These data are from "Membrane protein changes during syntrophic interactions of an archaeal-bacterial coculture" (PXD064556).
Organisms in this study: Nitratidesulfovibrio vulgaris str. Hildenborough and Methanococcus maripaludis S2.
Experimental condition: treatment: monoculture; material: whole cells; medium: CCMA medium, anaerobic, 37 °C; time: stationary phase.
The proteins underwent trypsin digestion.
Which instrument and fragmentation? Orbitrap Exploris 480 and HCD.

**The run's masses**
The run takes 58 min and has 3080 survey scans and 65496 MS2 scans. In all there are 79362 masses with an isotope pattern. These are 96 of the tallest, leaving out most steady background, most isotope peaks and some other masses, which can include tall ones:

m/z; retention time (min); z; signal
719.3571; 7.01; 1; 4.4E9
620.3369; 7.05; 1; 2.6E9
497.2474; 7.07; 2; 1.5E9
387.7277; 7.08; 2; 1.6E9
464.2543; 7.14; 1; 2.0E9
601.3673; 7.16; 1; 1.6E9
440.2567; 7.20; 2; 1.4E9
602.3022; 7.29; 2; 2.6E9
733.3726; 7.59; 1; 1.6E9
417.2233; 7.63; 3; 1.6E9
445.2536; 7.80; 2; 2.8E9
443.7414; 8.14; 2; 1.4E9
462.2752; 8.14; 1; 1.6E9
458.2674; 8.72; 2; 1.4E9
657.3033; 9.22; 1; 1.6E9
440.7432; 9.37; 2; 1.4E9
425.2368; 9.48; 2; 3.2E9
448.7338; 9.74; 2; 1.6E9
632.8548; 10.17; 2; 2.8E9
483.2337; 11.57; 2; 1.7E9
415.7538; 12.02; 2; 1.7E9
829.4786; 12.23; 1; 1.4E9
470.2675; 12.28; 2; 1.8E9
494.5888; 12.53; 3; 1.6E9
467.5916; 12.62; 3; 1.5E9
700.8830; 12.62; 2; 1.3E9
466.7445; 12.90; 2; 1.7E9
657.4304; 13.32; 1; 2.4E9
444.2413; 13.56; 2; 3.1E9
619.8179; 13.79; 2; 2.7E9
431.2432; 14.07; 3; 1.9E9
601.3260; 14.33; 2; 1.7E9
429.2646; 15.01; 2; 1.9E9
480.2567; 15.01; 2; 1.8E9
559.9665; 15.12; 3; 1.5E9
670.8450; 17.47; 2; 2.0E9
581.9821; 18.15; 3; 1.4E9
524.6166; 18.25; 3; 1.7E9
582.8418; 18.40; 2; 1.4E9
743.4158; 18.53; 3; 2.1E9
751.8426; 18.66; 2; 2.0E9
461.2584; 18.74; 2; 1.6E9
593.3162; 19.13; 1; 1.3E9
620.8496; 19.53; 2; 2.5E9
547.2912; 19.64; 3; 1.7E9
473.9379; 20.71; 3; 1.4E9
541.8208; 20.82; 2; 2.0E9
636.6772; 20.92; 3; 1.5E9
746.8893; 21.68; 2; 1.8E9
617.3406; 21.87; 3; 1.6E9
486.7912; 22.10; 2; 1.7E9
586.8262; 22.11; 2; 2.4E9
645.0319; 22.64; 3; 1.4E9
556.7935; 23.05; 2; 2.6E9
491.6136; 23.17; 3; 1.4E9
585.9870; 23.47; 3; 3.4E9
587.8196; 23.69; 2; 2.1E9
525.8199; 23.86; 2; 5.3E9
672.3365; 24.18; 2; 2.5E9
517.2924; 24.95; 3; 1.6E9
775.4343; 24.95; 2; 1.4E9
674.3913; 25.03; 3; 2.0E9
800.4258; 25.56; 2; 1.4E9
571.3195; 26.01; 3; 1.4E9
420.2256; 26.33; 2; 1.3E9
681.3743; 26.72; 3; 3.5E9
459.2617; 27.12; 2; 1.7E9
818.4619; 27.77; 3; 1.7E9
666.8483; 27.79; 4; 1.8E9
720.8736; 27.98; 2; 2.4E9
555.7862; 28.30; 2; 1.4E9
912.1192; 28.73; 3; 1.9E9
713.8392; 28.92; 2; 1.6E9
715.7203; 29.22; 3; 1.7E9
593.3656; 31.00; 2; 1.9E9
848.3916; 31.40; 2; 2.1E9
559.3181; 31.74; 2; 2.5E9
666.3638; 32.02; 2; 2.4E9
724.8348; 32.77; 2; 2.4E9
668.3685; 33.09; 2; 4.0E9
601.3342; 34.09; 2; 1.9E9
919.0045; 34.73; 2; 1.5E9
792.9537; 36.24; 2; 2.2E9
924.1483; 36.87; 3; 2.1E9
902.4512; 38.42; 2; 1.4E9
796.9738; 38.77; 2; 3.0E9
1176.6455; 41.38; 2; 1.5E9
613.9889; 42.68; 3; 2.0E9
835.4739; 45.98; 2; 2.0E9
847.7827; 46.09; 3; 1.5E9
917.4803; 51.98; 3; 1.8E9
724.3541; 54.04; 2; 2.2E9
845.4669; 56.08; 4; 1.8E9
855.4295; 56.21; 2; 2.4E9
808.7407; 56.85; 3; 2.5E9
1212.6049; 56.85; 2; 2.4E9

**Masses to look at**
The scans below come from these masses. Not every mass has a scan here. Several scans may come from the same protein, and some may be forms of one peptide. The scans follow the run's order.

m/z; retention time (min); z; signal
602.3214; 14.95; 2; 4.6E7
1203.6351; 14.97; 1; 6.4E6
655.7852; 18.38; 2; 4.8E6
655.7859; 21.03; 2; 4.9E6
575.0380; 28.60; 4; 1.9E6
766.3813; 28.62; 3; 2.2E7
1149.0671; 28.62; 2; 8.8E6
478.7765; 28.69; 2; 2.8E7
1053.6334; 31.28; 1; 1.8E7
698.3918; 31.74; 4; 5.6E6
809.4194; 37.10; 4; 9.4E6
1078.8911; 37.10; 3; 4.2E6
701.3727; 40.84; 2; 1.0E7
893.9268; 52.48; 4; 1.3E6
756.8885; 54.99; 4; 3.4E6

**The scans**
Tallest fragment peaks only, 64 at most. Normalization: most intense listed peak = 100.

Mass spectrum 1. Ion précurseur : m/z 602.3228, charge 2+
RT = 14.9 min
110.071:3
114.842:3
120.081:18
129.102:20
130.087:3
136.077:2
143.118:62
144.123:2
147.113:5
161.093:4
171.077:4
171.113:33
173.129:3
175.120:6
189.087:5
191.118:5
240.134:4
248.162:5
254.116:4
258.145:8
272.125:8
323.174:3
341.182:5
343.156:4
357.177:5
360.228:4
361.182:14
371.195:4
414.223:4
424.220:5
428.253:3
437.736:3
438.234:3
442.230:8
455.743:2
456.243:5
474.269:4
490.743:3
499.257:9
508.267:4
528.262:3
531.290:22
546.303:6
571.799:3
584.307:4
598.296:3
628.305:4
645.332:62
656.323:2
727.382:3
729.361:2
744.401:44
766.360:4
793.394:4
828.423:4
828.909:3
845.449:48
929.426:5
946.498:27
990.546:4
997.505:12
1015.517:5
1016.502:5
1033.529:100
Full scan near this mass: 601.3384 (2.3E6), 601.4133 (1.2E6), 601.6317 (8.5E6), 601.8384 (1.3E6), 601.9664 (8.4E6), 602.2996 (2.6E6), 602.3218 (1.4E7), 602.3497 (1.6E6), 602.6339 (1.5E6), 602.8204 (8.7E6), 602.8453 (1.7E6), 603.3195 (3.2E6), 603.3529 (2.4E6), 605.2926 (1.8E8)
Peak annotations: 175.120 (y1 +R) | 361.182 (y3 +GE) | 474.269 (y4 +I) | 531.290 (y5 +G) | 645.332 (y6 +N) | 744.401 (y7 +V) | 845.449 (y8 +T) | 946.498 (y9 +T) | 1033.529 (y10 +S) | 171.113 (b2 +AV) | 258.145 (b3 +S) | 628.305 (y6-17) | 727.382 (y7-17) | 828.423 (y8-17) | 414.223 (y8-18(2+)) | 1015.517 (y10-18) | 1016.502 (y10-17) | 508.267 (y10-18(2+)) | 240.134 (b3-18) | 341.182 (b4-18) | 442.230 (b5-18) | 656.323 (b7-17) | 143.118 (a2) | 161.093 (int. ST-28) | 171.077 (int. ST-18) | 189.087 (int. ST) | 357.177 (int. GIGE) | 144.123 (a2 13C)
Top hit: AVSTTVNGIGER
Certainty: 99%
From: 2-oxosuberate synthase, first step (aksA, Q6M0W5)

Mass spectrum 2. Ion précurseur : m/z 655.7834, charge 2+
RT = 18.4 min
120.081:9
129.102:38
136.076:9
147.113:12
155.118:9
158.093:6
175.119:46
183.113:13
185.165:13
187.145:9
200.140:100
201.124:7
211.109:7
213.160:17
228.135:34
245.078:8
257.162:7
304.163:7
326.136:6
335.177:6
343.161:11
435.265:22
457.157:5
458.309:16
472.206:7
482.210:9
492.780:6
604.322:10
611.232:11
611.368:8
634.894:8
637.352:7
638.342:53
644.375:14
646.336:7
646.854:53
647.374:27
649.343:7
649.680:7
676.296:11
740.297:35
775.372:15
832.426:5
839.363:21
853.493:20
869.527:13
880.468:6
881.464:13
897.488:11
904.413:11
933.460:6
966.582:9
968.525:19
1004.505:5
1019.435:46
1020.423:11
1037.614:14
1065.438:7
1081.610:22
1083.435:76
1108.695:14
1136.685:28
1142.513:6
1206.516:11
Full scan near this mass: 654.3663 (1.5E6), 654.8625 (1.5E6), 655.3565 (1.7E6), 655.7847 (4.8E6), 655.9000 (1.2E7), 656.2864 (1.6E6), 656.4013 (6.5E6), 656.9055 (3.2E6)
Peak annotations: 147.113 (y1 +K) | 335.177 (y3 +GM) | 482.210 (y4 +M(ox)) | 740.297 (y6 +EE) | 839.363 (y7 +V) | 1083.435 (y9 +DE) | 228.135 (b2 +NL) | 343.161 (b3 +D) | 472.206 (b4 +E) | 129.102 (y1-18) | 676.296 (y6-64) | 775.372 (y7-64) | 904.413 (y8-64) | 1019.435 (y9-64) | 1065.438 (y9-18) | 211.109 (b2-17) | 326.136 (b3-17) | 200.140 (a2)
Top hit: NLDEVEEM(ox)GMK
Certainty: 90%
Other possibilities: NLDEVEEMGM(ox)K (confidence 10%)
Positional isomers that this scan does not fully resolve.
From: 2-oxosuberate synthase, first step (aksA, Q6M0W5)

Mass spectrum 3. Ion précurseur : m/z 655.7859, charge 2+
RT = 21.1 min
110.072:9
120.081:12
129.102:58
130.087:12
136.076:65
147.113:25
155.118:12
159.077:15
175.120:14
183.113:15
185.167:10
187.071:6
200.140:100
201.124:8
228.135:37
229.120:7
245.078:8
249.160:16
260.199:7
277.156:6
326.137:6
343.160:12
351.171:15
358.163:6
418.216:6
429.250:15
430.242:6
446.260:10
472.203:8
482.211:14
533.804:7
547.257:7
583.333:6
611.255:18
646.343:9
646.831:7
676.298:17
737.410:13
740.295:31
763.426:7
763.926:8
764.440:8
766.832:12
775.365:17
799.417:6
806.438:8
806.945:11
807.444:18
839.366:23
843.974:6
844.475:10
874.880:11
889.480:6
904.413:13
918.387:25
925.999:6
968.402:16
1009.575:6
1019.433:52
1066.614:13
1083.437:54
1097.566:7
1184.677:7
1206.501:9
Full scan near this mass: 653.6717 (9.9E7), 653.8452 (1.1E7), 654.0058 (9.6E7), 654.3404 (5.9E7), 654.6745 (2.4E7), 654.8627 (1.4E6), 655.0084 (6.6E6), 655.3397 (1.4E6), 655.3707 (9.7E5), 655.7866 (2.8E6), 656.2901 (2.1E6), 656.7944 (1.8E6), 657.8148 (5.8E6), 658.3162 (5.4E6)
Same precursor as scan 2, but 3 min later. A modification may sit on another residue here, which would move the fragments between the two sites. Shared peaks include that scan's b2, b3, b4, y1, y4, y6, y7 and y9.
Peak annotations: 147.113 (y1 +K) | 351.171 (y3 +GM(ox)) | 482.211 (y4 +M) | 611.255 (y5 +E) | 740.295 (y6 +E) | 839.366 (y7 +V) | 968.402 (y8 +E) | 1083.437 (y9 +D) | 228.135 (b2 +NL) | 343.160 (b3 +D) | 472.203 (b4 +E) | 129.102 (y1-18) | 130.087 (y1-17) | 418.216 (y4-64) | 547.257 (y5-64) | 676.298 (y6-64) | 775.365 (y7-64) | 904.413 (y8-64) | 1019.433 (y9-64) | 326.137 (b3-17) | 200.140 (a2) | 358.163 (int. LDE)
Top hit: NLDEVEEMGM(ox)K
Certainty: 95%
From: 2-oxosuberate synthase, first step (aksA, Q6M0W5)

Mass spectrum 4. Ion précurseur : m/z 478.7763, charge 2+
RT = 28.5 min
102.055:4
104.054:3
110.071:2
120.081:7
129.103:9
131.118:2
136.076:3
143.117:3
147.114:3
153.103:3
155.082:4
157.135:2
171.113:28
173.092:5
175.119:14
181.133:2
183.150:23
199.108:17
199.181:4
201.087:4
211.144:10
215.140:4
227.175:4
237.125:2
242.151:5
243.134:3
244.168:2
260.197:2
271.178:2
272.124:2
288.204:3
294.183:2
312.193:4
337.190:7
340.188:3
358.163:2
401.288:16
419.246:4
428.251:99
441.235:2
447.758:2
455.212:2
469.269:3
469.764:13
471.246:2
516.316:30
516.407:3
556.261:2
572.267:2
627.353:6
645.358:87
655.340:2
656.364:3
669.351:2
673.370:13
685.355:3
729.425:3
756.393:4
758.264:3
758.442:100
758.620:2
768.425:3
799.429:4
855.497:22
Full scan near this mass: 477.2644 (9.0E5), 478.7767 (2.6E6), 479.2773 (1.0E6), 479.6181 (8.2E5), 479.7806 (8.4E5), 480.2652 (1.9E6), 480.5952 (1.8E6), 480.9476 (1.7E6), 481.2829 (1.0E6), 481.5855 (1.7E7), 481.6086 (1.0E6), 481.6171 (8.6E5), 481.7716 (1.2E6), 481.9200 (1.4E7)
Peak annotations: 175.119 (y1 +R) | 288.204 (y2 +I) | 401.288 (y3 +I) | 516.316 (y4 +D) | 645.358 (y5 +E) | 758.442 (y6 +L) | 855.497 (y7 +P) | 428.251 (y7(2+)) | 199.108 (b2 +TP) | 312.193 (b3 +L) | 441.235 (b4 +E) | 556.261 (b5 +D) | 669.351 (b6 +I) | 271.178 (y2-17) | 627.353 (y5-18) | 419.246 (y7-18(2+)) | 294.183 (b3-18) | 171.113 (a2) | 183.150 (int. PL-28) | 199.181 (int. II-28) | 211.144 (int. PL) | 215.140 (int. LE-28) | 227.175 (int. II) | 243.134 (int. LE) | 340.188 (int. PLE) | 358.163 (int. LED) | 455.212 (int. PLED) | 471.246 (int. LEDI) | 102.055 (immonium E)
Top hit: TPLEDIIR
Certainty: 50%
Other possibilities: TPIEDIIR (confidence 50%)
The sequence fits with Ile and with Leu.
From: 2-oxosuberate synthase, first step (aksA, Q6M0W5)

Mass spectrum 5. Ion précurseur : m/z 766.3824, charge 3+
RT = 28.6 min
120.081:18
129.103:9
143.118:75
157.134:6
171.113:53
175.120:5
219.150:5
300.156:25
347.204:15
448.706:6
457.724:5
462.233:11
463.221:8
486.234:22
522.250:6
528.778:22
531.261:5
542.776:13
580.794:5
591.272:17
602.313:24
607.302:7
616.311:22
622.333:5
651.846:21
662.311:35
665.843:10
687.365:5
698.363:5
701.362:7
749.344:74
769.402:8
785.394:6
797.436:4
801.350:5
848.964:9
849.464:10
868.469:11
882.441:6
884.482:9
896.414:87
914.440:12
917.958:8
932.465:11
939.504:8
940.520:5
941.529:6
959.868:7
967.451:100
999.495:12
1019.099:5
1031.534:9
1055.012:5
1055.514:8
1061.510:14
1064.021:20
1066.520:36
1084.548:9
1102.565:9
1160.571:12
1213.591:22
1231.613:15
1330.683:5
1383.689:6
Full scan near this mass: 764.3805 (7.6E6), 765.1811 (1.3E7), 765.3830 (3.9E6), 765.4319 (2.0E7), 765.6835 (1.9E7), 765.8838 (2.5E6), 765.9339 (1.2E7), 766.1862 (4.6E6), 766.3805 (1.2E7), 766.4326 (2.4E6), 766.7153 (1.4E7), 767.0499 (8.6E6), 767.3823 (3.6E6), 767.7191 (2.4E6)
Peak annotations: 175.120 (y1 +R) | 347.204 (y3 +AT) | 462.233 (y4 +D) | 591.272 (y5 +E) | 662.311 (y6 +A) | 749.344 (y7 +S) | 896.414 (y8 +F) | 448.706 (y8(2+)) | 967.451 (y9 +A) | 1066.520 (y10 +V) | 1213.591 (y11 +F) | 607.302 (y11(2+)) | 1383.689 (y13 +GL) | 882.441 (y16(2+) +KDH) | 917.958 (y17(2+) +A) | 999.495 (y18(2+) +Y) | 1064.021 (y19(2+) +E) | 171.113 (b2 +AV) | 300.156 (b3 +E) | 463.221 (b4 +Y) | 914.440 (b8) | 457.724 (b8(2+)) | 486.234 (b9(2+) +G) | 1084.548 (b10 +L) | 542.776 (b10(2+)) | 1231.613 (b11 +F) | 616.311 (b11(2+)) | 1330.683 (b12 +V) | 665.843 (b12(2+)) | 701.362 (b13(2+) +A) | 1055.012 (y19-18(2+)) | 143.118 (a2) | 120.081 (immonium F) | 1055.514 (y19-18(2+) 13C)
Top hit: AVEYAKDHGLFVAFSAEDATR
Certainty: 99%
From: 2-oxosuberate synthase, first step (aksA, Q6M0W5)

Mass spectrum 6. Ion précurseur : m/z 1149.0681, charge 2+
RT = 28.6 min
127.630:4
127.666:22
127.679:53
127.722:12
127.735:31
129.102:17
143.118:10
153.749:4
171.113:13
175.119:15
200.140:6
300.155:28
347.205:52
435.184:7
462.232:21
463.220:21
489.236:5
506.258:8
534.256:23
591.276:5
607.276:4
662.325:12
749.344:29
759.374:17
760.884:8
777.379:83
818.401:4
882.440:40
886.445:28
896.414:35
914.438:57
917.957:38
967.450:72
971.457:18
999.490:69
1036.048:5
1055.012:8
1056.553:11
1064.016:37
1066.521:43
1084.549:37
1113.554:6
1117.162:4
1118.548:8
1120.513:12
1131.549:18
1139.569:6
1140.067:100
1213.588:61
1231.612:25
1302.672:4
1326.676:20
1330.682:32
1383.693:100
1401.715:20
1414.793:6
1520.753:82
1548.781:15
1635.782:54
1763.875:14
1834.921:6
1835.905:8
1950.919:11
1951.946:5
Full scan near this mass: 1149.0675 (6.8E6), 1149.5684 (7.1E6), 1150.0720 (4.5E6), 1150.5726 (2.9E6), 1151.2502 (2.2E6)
Same neutral mass as scan 5, in a different charge state and at about the same time. Shared peaks include that scan's y9, y10, y11, y13, y16(2+), y17(2+), y18(2+) and y19(2+).
Peak annotations: 175.119 (y1 +R) | 347.205 (y3 +AT) | 462.232 (y4 +D) | 591.276 (y5 +E) | 749.344 (y7 +SA) | 896.414 (y8 +F) | 967.450 (y9 +A) | 1066.521 (y10 +V) | 1213.588 (y11 +F) | 1326.676 (y12 +L) | 1383.693 (y13 +G) | 1520.753 (y14 +H) | 760.884 (y14(2+)) | 1635.782 (y15 +D) | 1763.875 (y16 +K) | 882.440 (y16(2+)) | 1834.921 (y17 +A) | 917.957 (y17(2+)) | 999.490 (y18(2+) +Y) | 1064.016 (y19(2+) +E) | 1113.554 (y20(2+) +V) | 171.113 (b2 +AV) | 300.155 (b3 +E) | 463.220 (b4 +Y) | 534.256 (b5 +A) | 777.379 (b7 +KD) | 914.438 (b8 +H) | 971.457 (b9 +G) | 1084.549 (b10 +L) | 1231.612 (b11 +F) | 1330.682 (b12 +V) | 1401.715 (b13 +A) | 1548.781 (b14 +F) | 1835.905 (b17 +SAE) | 1950.919 (b18 +D) | 1055.012 (y19-18(2+)) | 759.374 (b7-18) | 143.118 (a2) | 506.258 (a5) | 886.445 (a8) | 1056.553 (a10) | 1140.067 (prec-18(2+)) | 200.140 (int. AK)
Top hit: AVEYAKDHGLFVAFSAEDATR
Certainty: 99%
From: 2-oxosuberate synthase, first step (aksA, Q6M0W5)

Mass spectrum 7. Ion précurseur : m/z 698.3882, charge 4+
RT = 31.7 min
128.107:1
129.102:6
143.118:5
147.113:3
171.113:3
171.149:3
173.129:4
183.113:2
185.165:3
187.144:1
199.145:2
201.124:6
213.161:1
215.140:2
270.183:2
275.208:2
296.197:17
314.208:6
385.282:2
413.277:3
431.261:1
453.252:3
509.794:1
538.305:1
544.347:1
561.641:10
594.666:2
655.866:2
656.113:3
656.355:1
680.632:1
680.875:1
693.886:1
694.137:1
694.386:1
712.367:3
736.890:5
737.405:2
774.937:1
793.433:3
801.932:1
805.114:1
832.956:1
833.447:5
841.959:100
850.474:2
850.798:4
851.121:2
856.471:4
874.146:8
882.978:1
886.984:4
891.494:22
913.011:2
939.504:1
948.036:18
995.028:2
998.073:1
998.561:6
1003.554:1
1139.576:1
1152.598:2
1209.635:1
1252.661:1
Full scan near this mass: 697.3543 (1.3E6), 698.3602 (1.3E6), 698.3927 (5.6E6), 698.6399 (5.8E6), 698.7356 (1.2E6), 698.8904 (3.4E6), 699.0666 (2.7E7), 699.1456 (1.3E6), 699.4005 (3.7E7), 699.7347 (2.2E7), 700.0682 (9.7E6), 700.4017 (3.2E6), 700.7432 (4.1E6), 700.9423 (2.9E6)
Peak annotations: 147.113 (y1 +K) | 275.208 (y2 +K) | 737.405 (y12(2+)) | 801.932 (y13(2+) +E) | 886.984 (y15(2+) +GL) | 850.474 (y21(3+)) | 874.146 (y22(3+) +A) | 655.866 (y22(4+)) | 680.632 (y23(4+) +V) | 171.113 (b2 +AV) | 453.252 (b8(2+)) | 509.794 (b9(2+) +L) | 538.305 (b10(2+) +G) | 995.028 (b18(2+)) | 1152.598 (b20(2+) +WE) | 129.102 (y1-18) | 143.118 (a2) | 693.886 (prec-18(4+)) | 694.137 (prec-17(4+)) | 656.113 (y22(4+) 13C) | 694.386 (prec-17(4+) 13C)
Top hit: AVAHRLQELGLEASRDELWEIVKK
Certainty: 90%
From: 2-oxosuberate synthase, first step (aksA, Q6M0W5)
Further peaks fit a co-eluting peptide: VTIVPINEEERASIINGLK (3+, m/z 699.07): 201.124 (b2) | 314.208 (b3) | 413.277 (b4) | 431.261 (y4) | 544.347 (y5)

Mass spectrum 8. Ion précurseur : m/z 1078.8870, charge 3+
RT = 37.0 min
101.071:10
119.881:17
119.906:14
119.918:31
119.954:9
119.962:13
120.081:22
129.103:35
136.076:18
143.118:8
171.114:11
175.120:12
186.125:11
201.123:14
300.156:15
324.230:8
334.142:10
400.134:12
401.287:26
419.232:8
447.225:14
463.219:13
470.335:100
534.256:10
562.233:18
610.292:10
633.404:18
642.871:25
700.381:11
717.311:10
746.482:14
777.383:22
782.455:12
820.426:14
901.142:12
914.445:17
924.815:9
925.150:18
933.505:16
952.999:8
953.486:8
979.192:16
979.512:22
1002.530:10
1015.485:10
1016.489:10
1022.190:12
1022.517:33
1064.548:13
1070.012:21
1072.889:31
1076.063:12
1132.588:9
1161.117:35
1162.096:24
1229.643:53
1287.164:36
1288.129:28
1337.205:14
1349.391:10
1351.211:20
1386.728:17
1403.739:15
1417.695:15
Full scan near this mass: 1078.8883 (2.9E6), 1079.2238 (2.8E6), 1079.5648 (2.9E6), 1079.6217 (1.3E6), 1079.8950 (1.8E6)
Peak annotations: 175.120 (y1 +R) | 401.287 (y3 +II) | 642.871 (y11(2+)) | 700.381 (y12(2+) +D) | 952.999 (y17(2+)) | 1002.530 (y18(2+) +V) | 1076.063 (y19(2+) +F) | 1132.588 (y20(2+) +L) | 1161.117 (y21(2+) +G) | 1229.643 (y22(2+) +H) | 1287.164 (y23(2+) +D) | 1351.211 (y24(2+) +K) | 1386.728 (y25(2+) +A) | 1022.190 (y27(3+) +EY) | 171.114 (b2 +AV) | 300.156 (b3 +E) | 463.219 (b4 +Y) | 534.256 (b5 +A) | 777.383 (b7 +KD) | 914.445 (b8 +H) | 1417.695 (b26(2+)) | 143.118 (a2) | 1072.889 (prec-18(3+)) | 120.081 (immonium F) | 136.076 (immonium Y) | 1022.517 (y27(3+) 13C)
Top hit: AVEYAKDHGLFVAFSAEDATRTPLEDIIR
Certainty: 50%
Other possibilities: AVEYAKDHGLFVAFSAEDATRTPIEDIIR (confidence 50%)
The sequence fits with Ile and with Leu.
From: 2-oxosuberate synthase, first step (aksA, Q6M0W5)

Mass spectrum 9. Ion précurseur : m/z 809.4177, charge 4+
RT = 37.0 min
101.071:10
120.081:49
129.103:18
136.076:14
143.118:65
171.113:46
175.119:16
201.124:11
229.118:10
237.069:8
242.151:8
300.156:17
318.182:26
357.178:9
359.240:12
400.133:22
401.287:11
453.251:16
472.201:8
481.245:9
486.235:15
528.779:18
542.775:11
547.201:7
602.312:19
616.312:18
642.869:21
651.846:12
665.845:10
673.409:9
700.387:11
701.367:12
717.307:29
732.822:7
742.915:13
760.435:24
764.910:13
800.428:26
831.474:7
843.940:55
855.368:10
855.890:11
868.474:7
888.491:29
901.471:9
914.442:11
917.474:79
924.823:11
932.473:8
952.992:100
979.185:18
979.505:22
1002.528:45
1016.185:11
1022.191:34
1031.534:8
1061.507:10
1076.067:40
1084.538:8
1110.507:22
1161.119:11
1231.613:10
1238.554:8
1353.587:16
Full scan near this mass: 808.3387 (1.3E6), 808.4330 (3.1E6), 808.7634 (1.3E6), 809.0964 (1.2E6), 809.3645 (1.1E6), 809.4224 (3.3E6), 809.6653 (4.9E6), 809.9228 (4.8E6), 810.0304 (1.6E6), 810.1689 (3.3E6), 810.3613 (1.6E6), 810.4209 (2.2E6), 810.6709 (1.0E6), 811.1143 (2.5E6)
Peak annotations: 175.119 (y1 +R) | 401.287 (y3 +II) | 642.869 (y11(2+)) | 700.387 (y12(2+) +D) | 764.910 (y13(2+) +E) | 800.428 (y14(2+) +A) | 843.940 (y15(2+) +S) | 917.474 (y16(2+) +F) | 952.992 (y17(2+) +A) | 1002.528 (y18(2+) +V) | 1076.067 (y19(2+) +F) | 1161.119 (y21(2+) +GL) | 924.823 (y25(3+)) | 979.185 (y26(3+) +Y) | 1022.191 (y27(3+) +E) | 171.113 (b2 +AV) | 300.156 (b3 +E) | 914.442 (b8) | 486.235 (b9(2+) +G) | 1084.538 (b10 +L) | 542.775 (b10(2+)) | 1231.613 (b11 +F) | 616.312 (b11(2+)) | 665.845 (b12(2+) +V) | 701.367 (b13(2+) +A) | 143.118 (a2) | 201.124 (int. VE-28) | 229.118 (int. VE) | 318.182 (int. GLF) | 120.081 (immonium F) | 136.076 (immonium Y)
Top hit: AVEYAKDHGLFVAFSAEDATRTPLEDIIR
Certainty: 50%
Other possibilities: AVEYAKDHGLFVAFSAEDATRTPIEDIIR (confidence 50%)
The sequence fits with Ile and with Leu.
From: 2-oxosuberate synthase, first step (aksA, Q6M0W5)

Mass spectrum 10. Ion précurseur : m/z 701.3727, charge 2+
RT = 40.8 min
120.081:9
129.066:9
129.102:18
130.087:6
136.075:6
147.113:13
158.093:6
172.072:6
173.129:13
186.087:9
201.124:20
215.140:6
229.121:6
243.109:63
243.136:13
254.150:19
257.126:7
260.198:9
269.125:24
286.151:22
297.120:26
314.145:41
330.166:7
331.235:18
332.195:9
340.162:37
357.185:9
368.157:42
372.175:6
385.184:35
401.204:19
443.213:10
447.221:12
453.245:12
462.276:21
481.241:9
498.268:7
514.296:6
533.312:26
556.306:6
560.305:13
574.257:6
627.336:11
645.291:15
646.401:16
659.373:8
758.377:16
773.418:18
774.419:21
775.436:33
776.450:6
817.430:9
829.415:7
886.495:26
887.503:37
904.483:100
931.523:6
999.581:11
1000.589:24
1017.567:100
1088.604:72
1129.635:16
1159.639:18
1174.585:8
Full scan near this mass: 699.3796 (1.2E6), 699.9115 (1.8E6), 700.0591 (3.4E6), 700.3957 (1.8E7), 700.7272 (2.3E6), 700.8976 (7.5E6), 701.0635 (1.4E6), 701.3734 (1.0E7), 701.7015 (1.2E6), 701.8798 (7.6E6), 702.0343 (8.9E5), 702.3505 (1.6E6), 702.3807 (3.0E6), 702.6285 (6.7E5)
Peak annotations: 147.113 (y1 +K) | 260.198 (y2 +L) | 331.235 (y3 +A) | 462.276 (y4 +M) | 533.312 (y5 +A) | 646.401 (y6 +I) | 775.436 (y7 +E) | 904.483 (y8 +E) | 1017.567 (y9 +I) | 1088.604 (y10 +A) | 1159.639 (y11 +A) | 129.066 (b2 +AG) | 243.109 (b3 +N) | 314.145 (b4 +A) | 385.184 (b5 +A) | 498.268 (b6 +I) | 129.102 (y1-18) | 130.087 (y1-17) | 297.120 (b4-17) | 368.157 (b5-17) | 481.241 (b6-17) | 286.151 (a4) | 158.093 (int. NA-28) | 172.072 (int. GN) | 186.087 (int. NA) | 215.140 (int. IE-28) | 243.136 (int. IE) | 257.126 (int. NAA) | 372.175 (int. IEE) | 443.213 (int. AIEE)
Top hit: AGNAAIEEIAMALK
Certainty: 90%
From: 2-oxosuberate synthase, first step (aksA, Q6M0W5)
Further peaks fit a co-eluting peptide: ASLEILNVLDNAK (2+, m/z 700.40): 332.195 (y3) | 401.204 (b4) | 447.221 (y4) | 560.305 (y5) | 659.373 (y6) | 773.418 (y7) | 886.495 (y8) | 999.581 (y9)

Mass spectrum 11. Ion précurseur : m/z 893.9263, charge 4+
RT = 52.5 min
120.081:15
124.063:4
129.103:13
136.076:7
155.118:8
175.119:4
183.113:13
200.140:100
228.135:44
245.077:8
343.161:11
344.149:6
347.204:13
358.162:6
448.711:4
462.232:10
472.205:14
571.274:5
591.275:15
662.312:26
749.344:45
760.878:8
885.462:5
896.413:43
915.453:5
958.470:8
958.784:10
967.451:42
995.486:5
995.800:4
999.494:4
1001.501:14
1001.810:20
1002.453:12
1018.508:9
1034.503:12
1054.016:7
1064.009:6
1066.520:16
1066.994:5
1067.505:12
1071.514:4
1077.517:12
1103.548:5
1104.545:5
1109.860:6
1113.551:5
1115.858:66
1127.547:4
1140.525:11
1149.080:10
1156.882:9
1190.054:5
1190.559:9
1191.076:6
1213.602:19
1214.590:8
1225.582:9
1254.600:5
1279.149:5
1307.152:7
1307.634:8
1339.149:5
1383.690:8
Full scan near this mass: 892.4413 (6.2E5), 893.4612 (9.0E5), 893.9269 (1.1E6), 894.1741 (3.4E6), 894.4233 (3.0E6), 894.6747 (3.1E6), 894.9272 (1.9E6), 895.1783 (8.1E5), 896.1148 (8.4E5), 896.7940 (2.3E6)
Against scan 5, the neutral mass is about 1275.55 Da heavier. The peaks in common include that scan's y8, y8(2+), y9, y10, y11, y13, y18(2+) and y19(2+). Moved by the same mass, divided by the ion's charge: that scan's b13(2+) to 1339.149 (b24(2+) here).
Peak annotations: 175.119 (y1 +R) | 347.204 (y3 +AT) | 462.232 (y4 +D) | 591.275 (y5 +E) | 662.312 (y6 +A) | 749.344 (y7 +S) | 896.413 (y8 +F) | 448.711 (y8(2+)) | 967.451 (y9 +A) | 1066.520 (y10 +V) | 1213.602 (y11 +F) | 1383.690 (y13 +GL) | 760.878 (y14(2+) +H) | 999.494 (y18(2+)) | 1064.009 (y19(2+) +E) | 1113.551 (y20(2+) +V) | 1149.080 (y21(2+) +A) | 1307.152 (y24(2+) +GMK) | 915.453 (y25(3+) +M) | 958.470 (y26(3+) +E) | 1034.503 (y28(3+) +VE) | 1077.517 (y29(3+) +E) | 1115.858 (y30(3+) +D) | 228.135 (b2 +NL) | 343.161 (b3 +D) | 472.205 (b4 +E) | 571.274 (b5 +V) | 1339.149 (b24(2+)) | 1104.545 (y20-18(2+)) | 200.140 (a2) | 245.077 (int. DE) | 344.149 (int. DEV) | 358.162 (int. LDE) | 120.081 (immonium F) | 136.076 (immonium Y)
Top hit: NLDEVEEMGMKAVEYAKDHGLFVAFSAEDATR
Certainty: 99%
From: 2-oxosuberate synthase, first step (aksA, Q6M0W5)

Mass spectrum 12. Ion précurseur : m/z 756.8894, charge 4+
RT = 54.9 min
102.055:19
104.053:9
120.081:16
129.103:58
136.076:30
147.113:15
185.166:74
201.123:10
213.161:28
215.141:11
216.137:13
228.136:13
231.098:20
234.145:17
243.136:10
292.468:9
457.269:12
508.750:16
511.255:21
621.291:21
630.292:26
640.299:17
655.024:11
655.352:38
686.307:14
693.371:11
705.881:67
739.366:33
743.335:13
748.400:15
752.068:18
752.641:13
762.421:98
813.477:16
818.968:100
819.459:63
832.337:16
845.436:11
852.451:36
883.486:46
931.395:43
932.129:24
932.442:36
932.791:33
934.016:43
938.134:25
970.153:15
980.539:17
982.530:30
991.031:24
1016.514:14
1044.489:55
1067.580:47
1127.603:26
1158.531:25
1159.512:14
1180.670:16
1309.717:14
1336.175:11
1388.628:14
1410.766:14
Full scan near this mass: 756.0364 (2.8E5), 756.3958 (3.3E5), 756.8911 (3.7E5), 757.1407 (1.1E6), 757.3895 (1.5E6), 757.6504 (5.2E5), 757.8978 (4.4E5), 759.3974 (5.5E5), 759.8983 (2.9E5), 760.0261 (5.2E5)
Peak annotations: 147.113 (y1 +K) | 234.145 (y2 +S) | 511.255 (y4 +NY) | 640.299 (y5 +E) | 739.366 (y6 +V) | 852.451 (y7 +L) | 980.539 (y8 +K) | 1067.580 (y9 +S) | 1180.670 (y10 +I) | 1309.717 (y11 +E) | 655.352 (y11(2+)) | 1410.766 (y12 +T) | 705.881 (y12(2+)) | 762.421 (y13(2+) +L) | 818.968 (y14(2+) +I) | 883.486 (y15(2+) +E) | 934.016 (y16(2+) +T) | 991.031 (y17(2+) +N) | 845.436 (y22(3+)) | 938.134 (y24(3+) +YD) | 213.161 (b2 +VL) | 743.335 (b6) | 931.395 (b8 +MG) | 1044.489 (b9 +L) | 1158.531 (b10 +N) | 630.292 (b11(2+) +T) | 1388.628 (b12 +E) | 129.103 (y1-18) | 216.137 (y2-18) | 982.530 (y17-17(2+)) | 621.291 (b11-18(2+)) | 686.307 (b12-17(2+)) | 185.166 (a2) | 752.641 (prec-17(4+)) | 201.123 (int. IS) | 215.141 (int. LT) | 228.136 (int. LN) | 231.098 (int. TE) | 243.136 (int. EI) | 457.269 (int. TEIL) | 102.055 (immonium E) | 104.053 (immonium M) | 136.076 (immonium Y)
Top hit: VLYDHDMGLNTEILTEISKLVENYSK
Certainty: 99%
From: 2-oxosuberate synthase, first step (aksA, Q6M0W5)

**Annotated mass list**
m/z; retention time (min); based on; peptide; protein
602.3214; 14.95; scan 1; AVSTTVNGIGER; aksA
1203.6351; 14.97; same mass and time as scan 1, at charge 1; AVSTTVNGIGER; aksA
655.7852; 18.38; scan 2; NLDEVEEM(ox)GMK (site uncertain); aksA
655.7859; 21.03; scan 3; NLDEVEEMGM(ox)K; aksA
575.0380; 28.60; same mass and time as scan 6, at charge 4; AVEYAKDHGLFVAFSAEDATR; aksA
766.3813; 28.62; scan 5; AVEYAKDHGLFVAFSAEDATR; aksA
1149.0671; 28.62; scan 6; AVEYAKDHGLFVAFSAEDATR; aksA
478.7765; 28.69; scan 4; TPLEDIIR (I or L uncertain); aksA
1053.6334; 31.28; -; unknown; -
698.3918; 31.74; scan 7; AVAHRLQELGLEASRDELWEIVKK; aksA
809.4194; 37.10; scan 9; AVEYAKDHGLFVAFSAEDATRTPLEDIIR (I or L uncertain); aksA
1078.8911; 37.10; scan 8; AVEYAKDHGLFVAFSAEDATRTPLEDIIR (I or L uncertain); aksA
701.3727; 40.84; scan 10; AGNAAIEEIAMALK; aksA
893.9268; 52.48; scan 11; NLDEVEEMGMKAVEYAKDHGLFVAFSAEDATR; aksA
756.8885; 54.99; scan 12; VLYDHDMGLNTEILTEISKLVENYSK; aksA

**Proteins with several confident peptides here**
- Scans 1, 2, 3, 4, 5, 6, 7, 8, 9, 10, 11 and 12: 9 peptides of 2-oxosuberate synthase, first step (aksA, Q6M0W5). These scans cover residues 123-162, 230-281 and 338-361 of its 386 residues.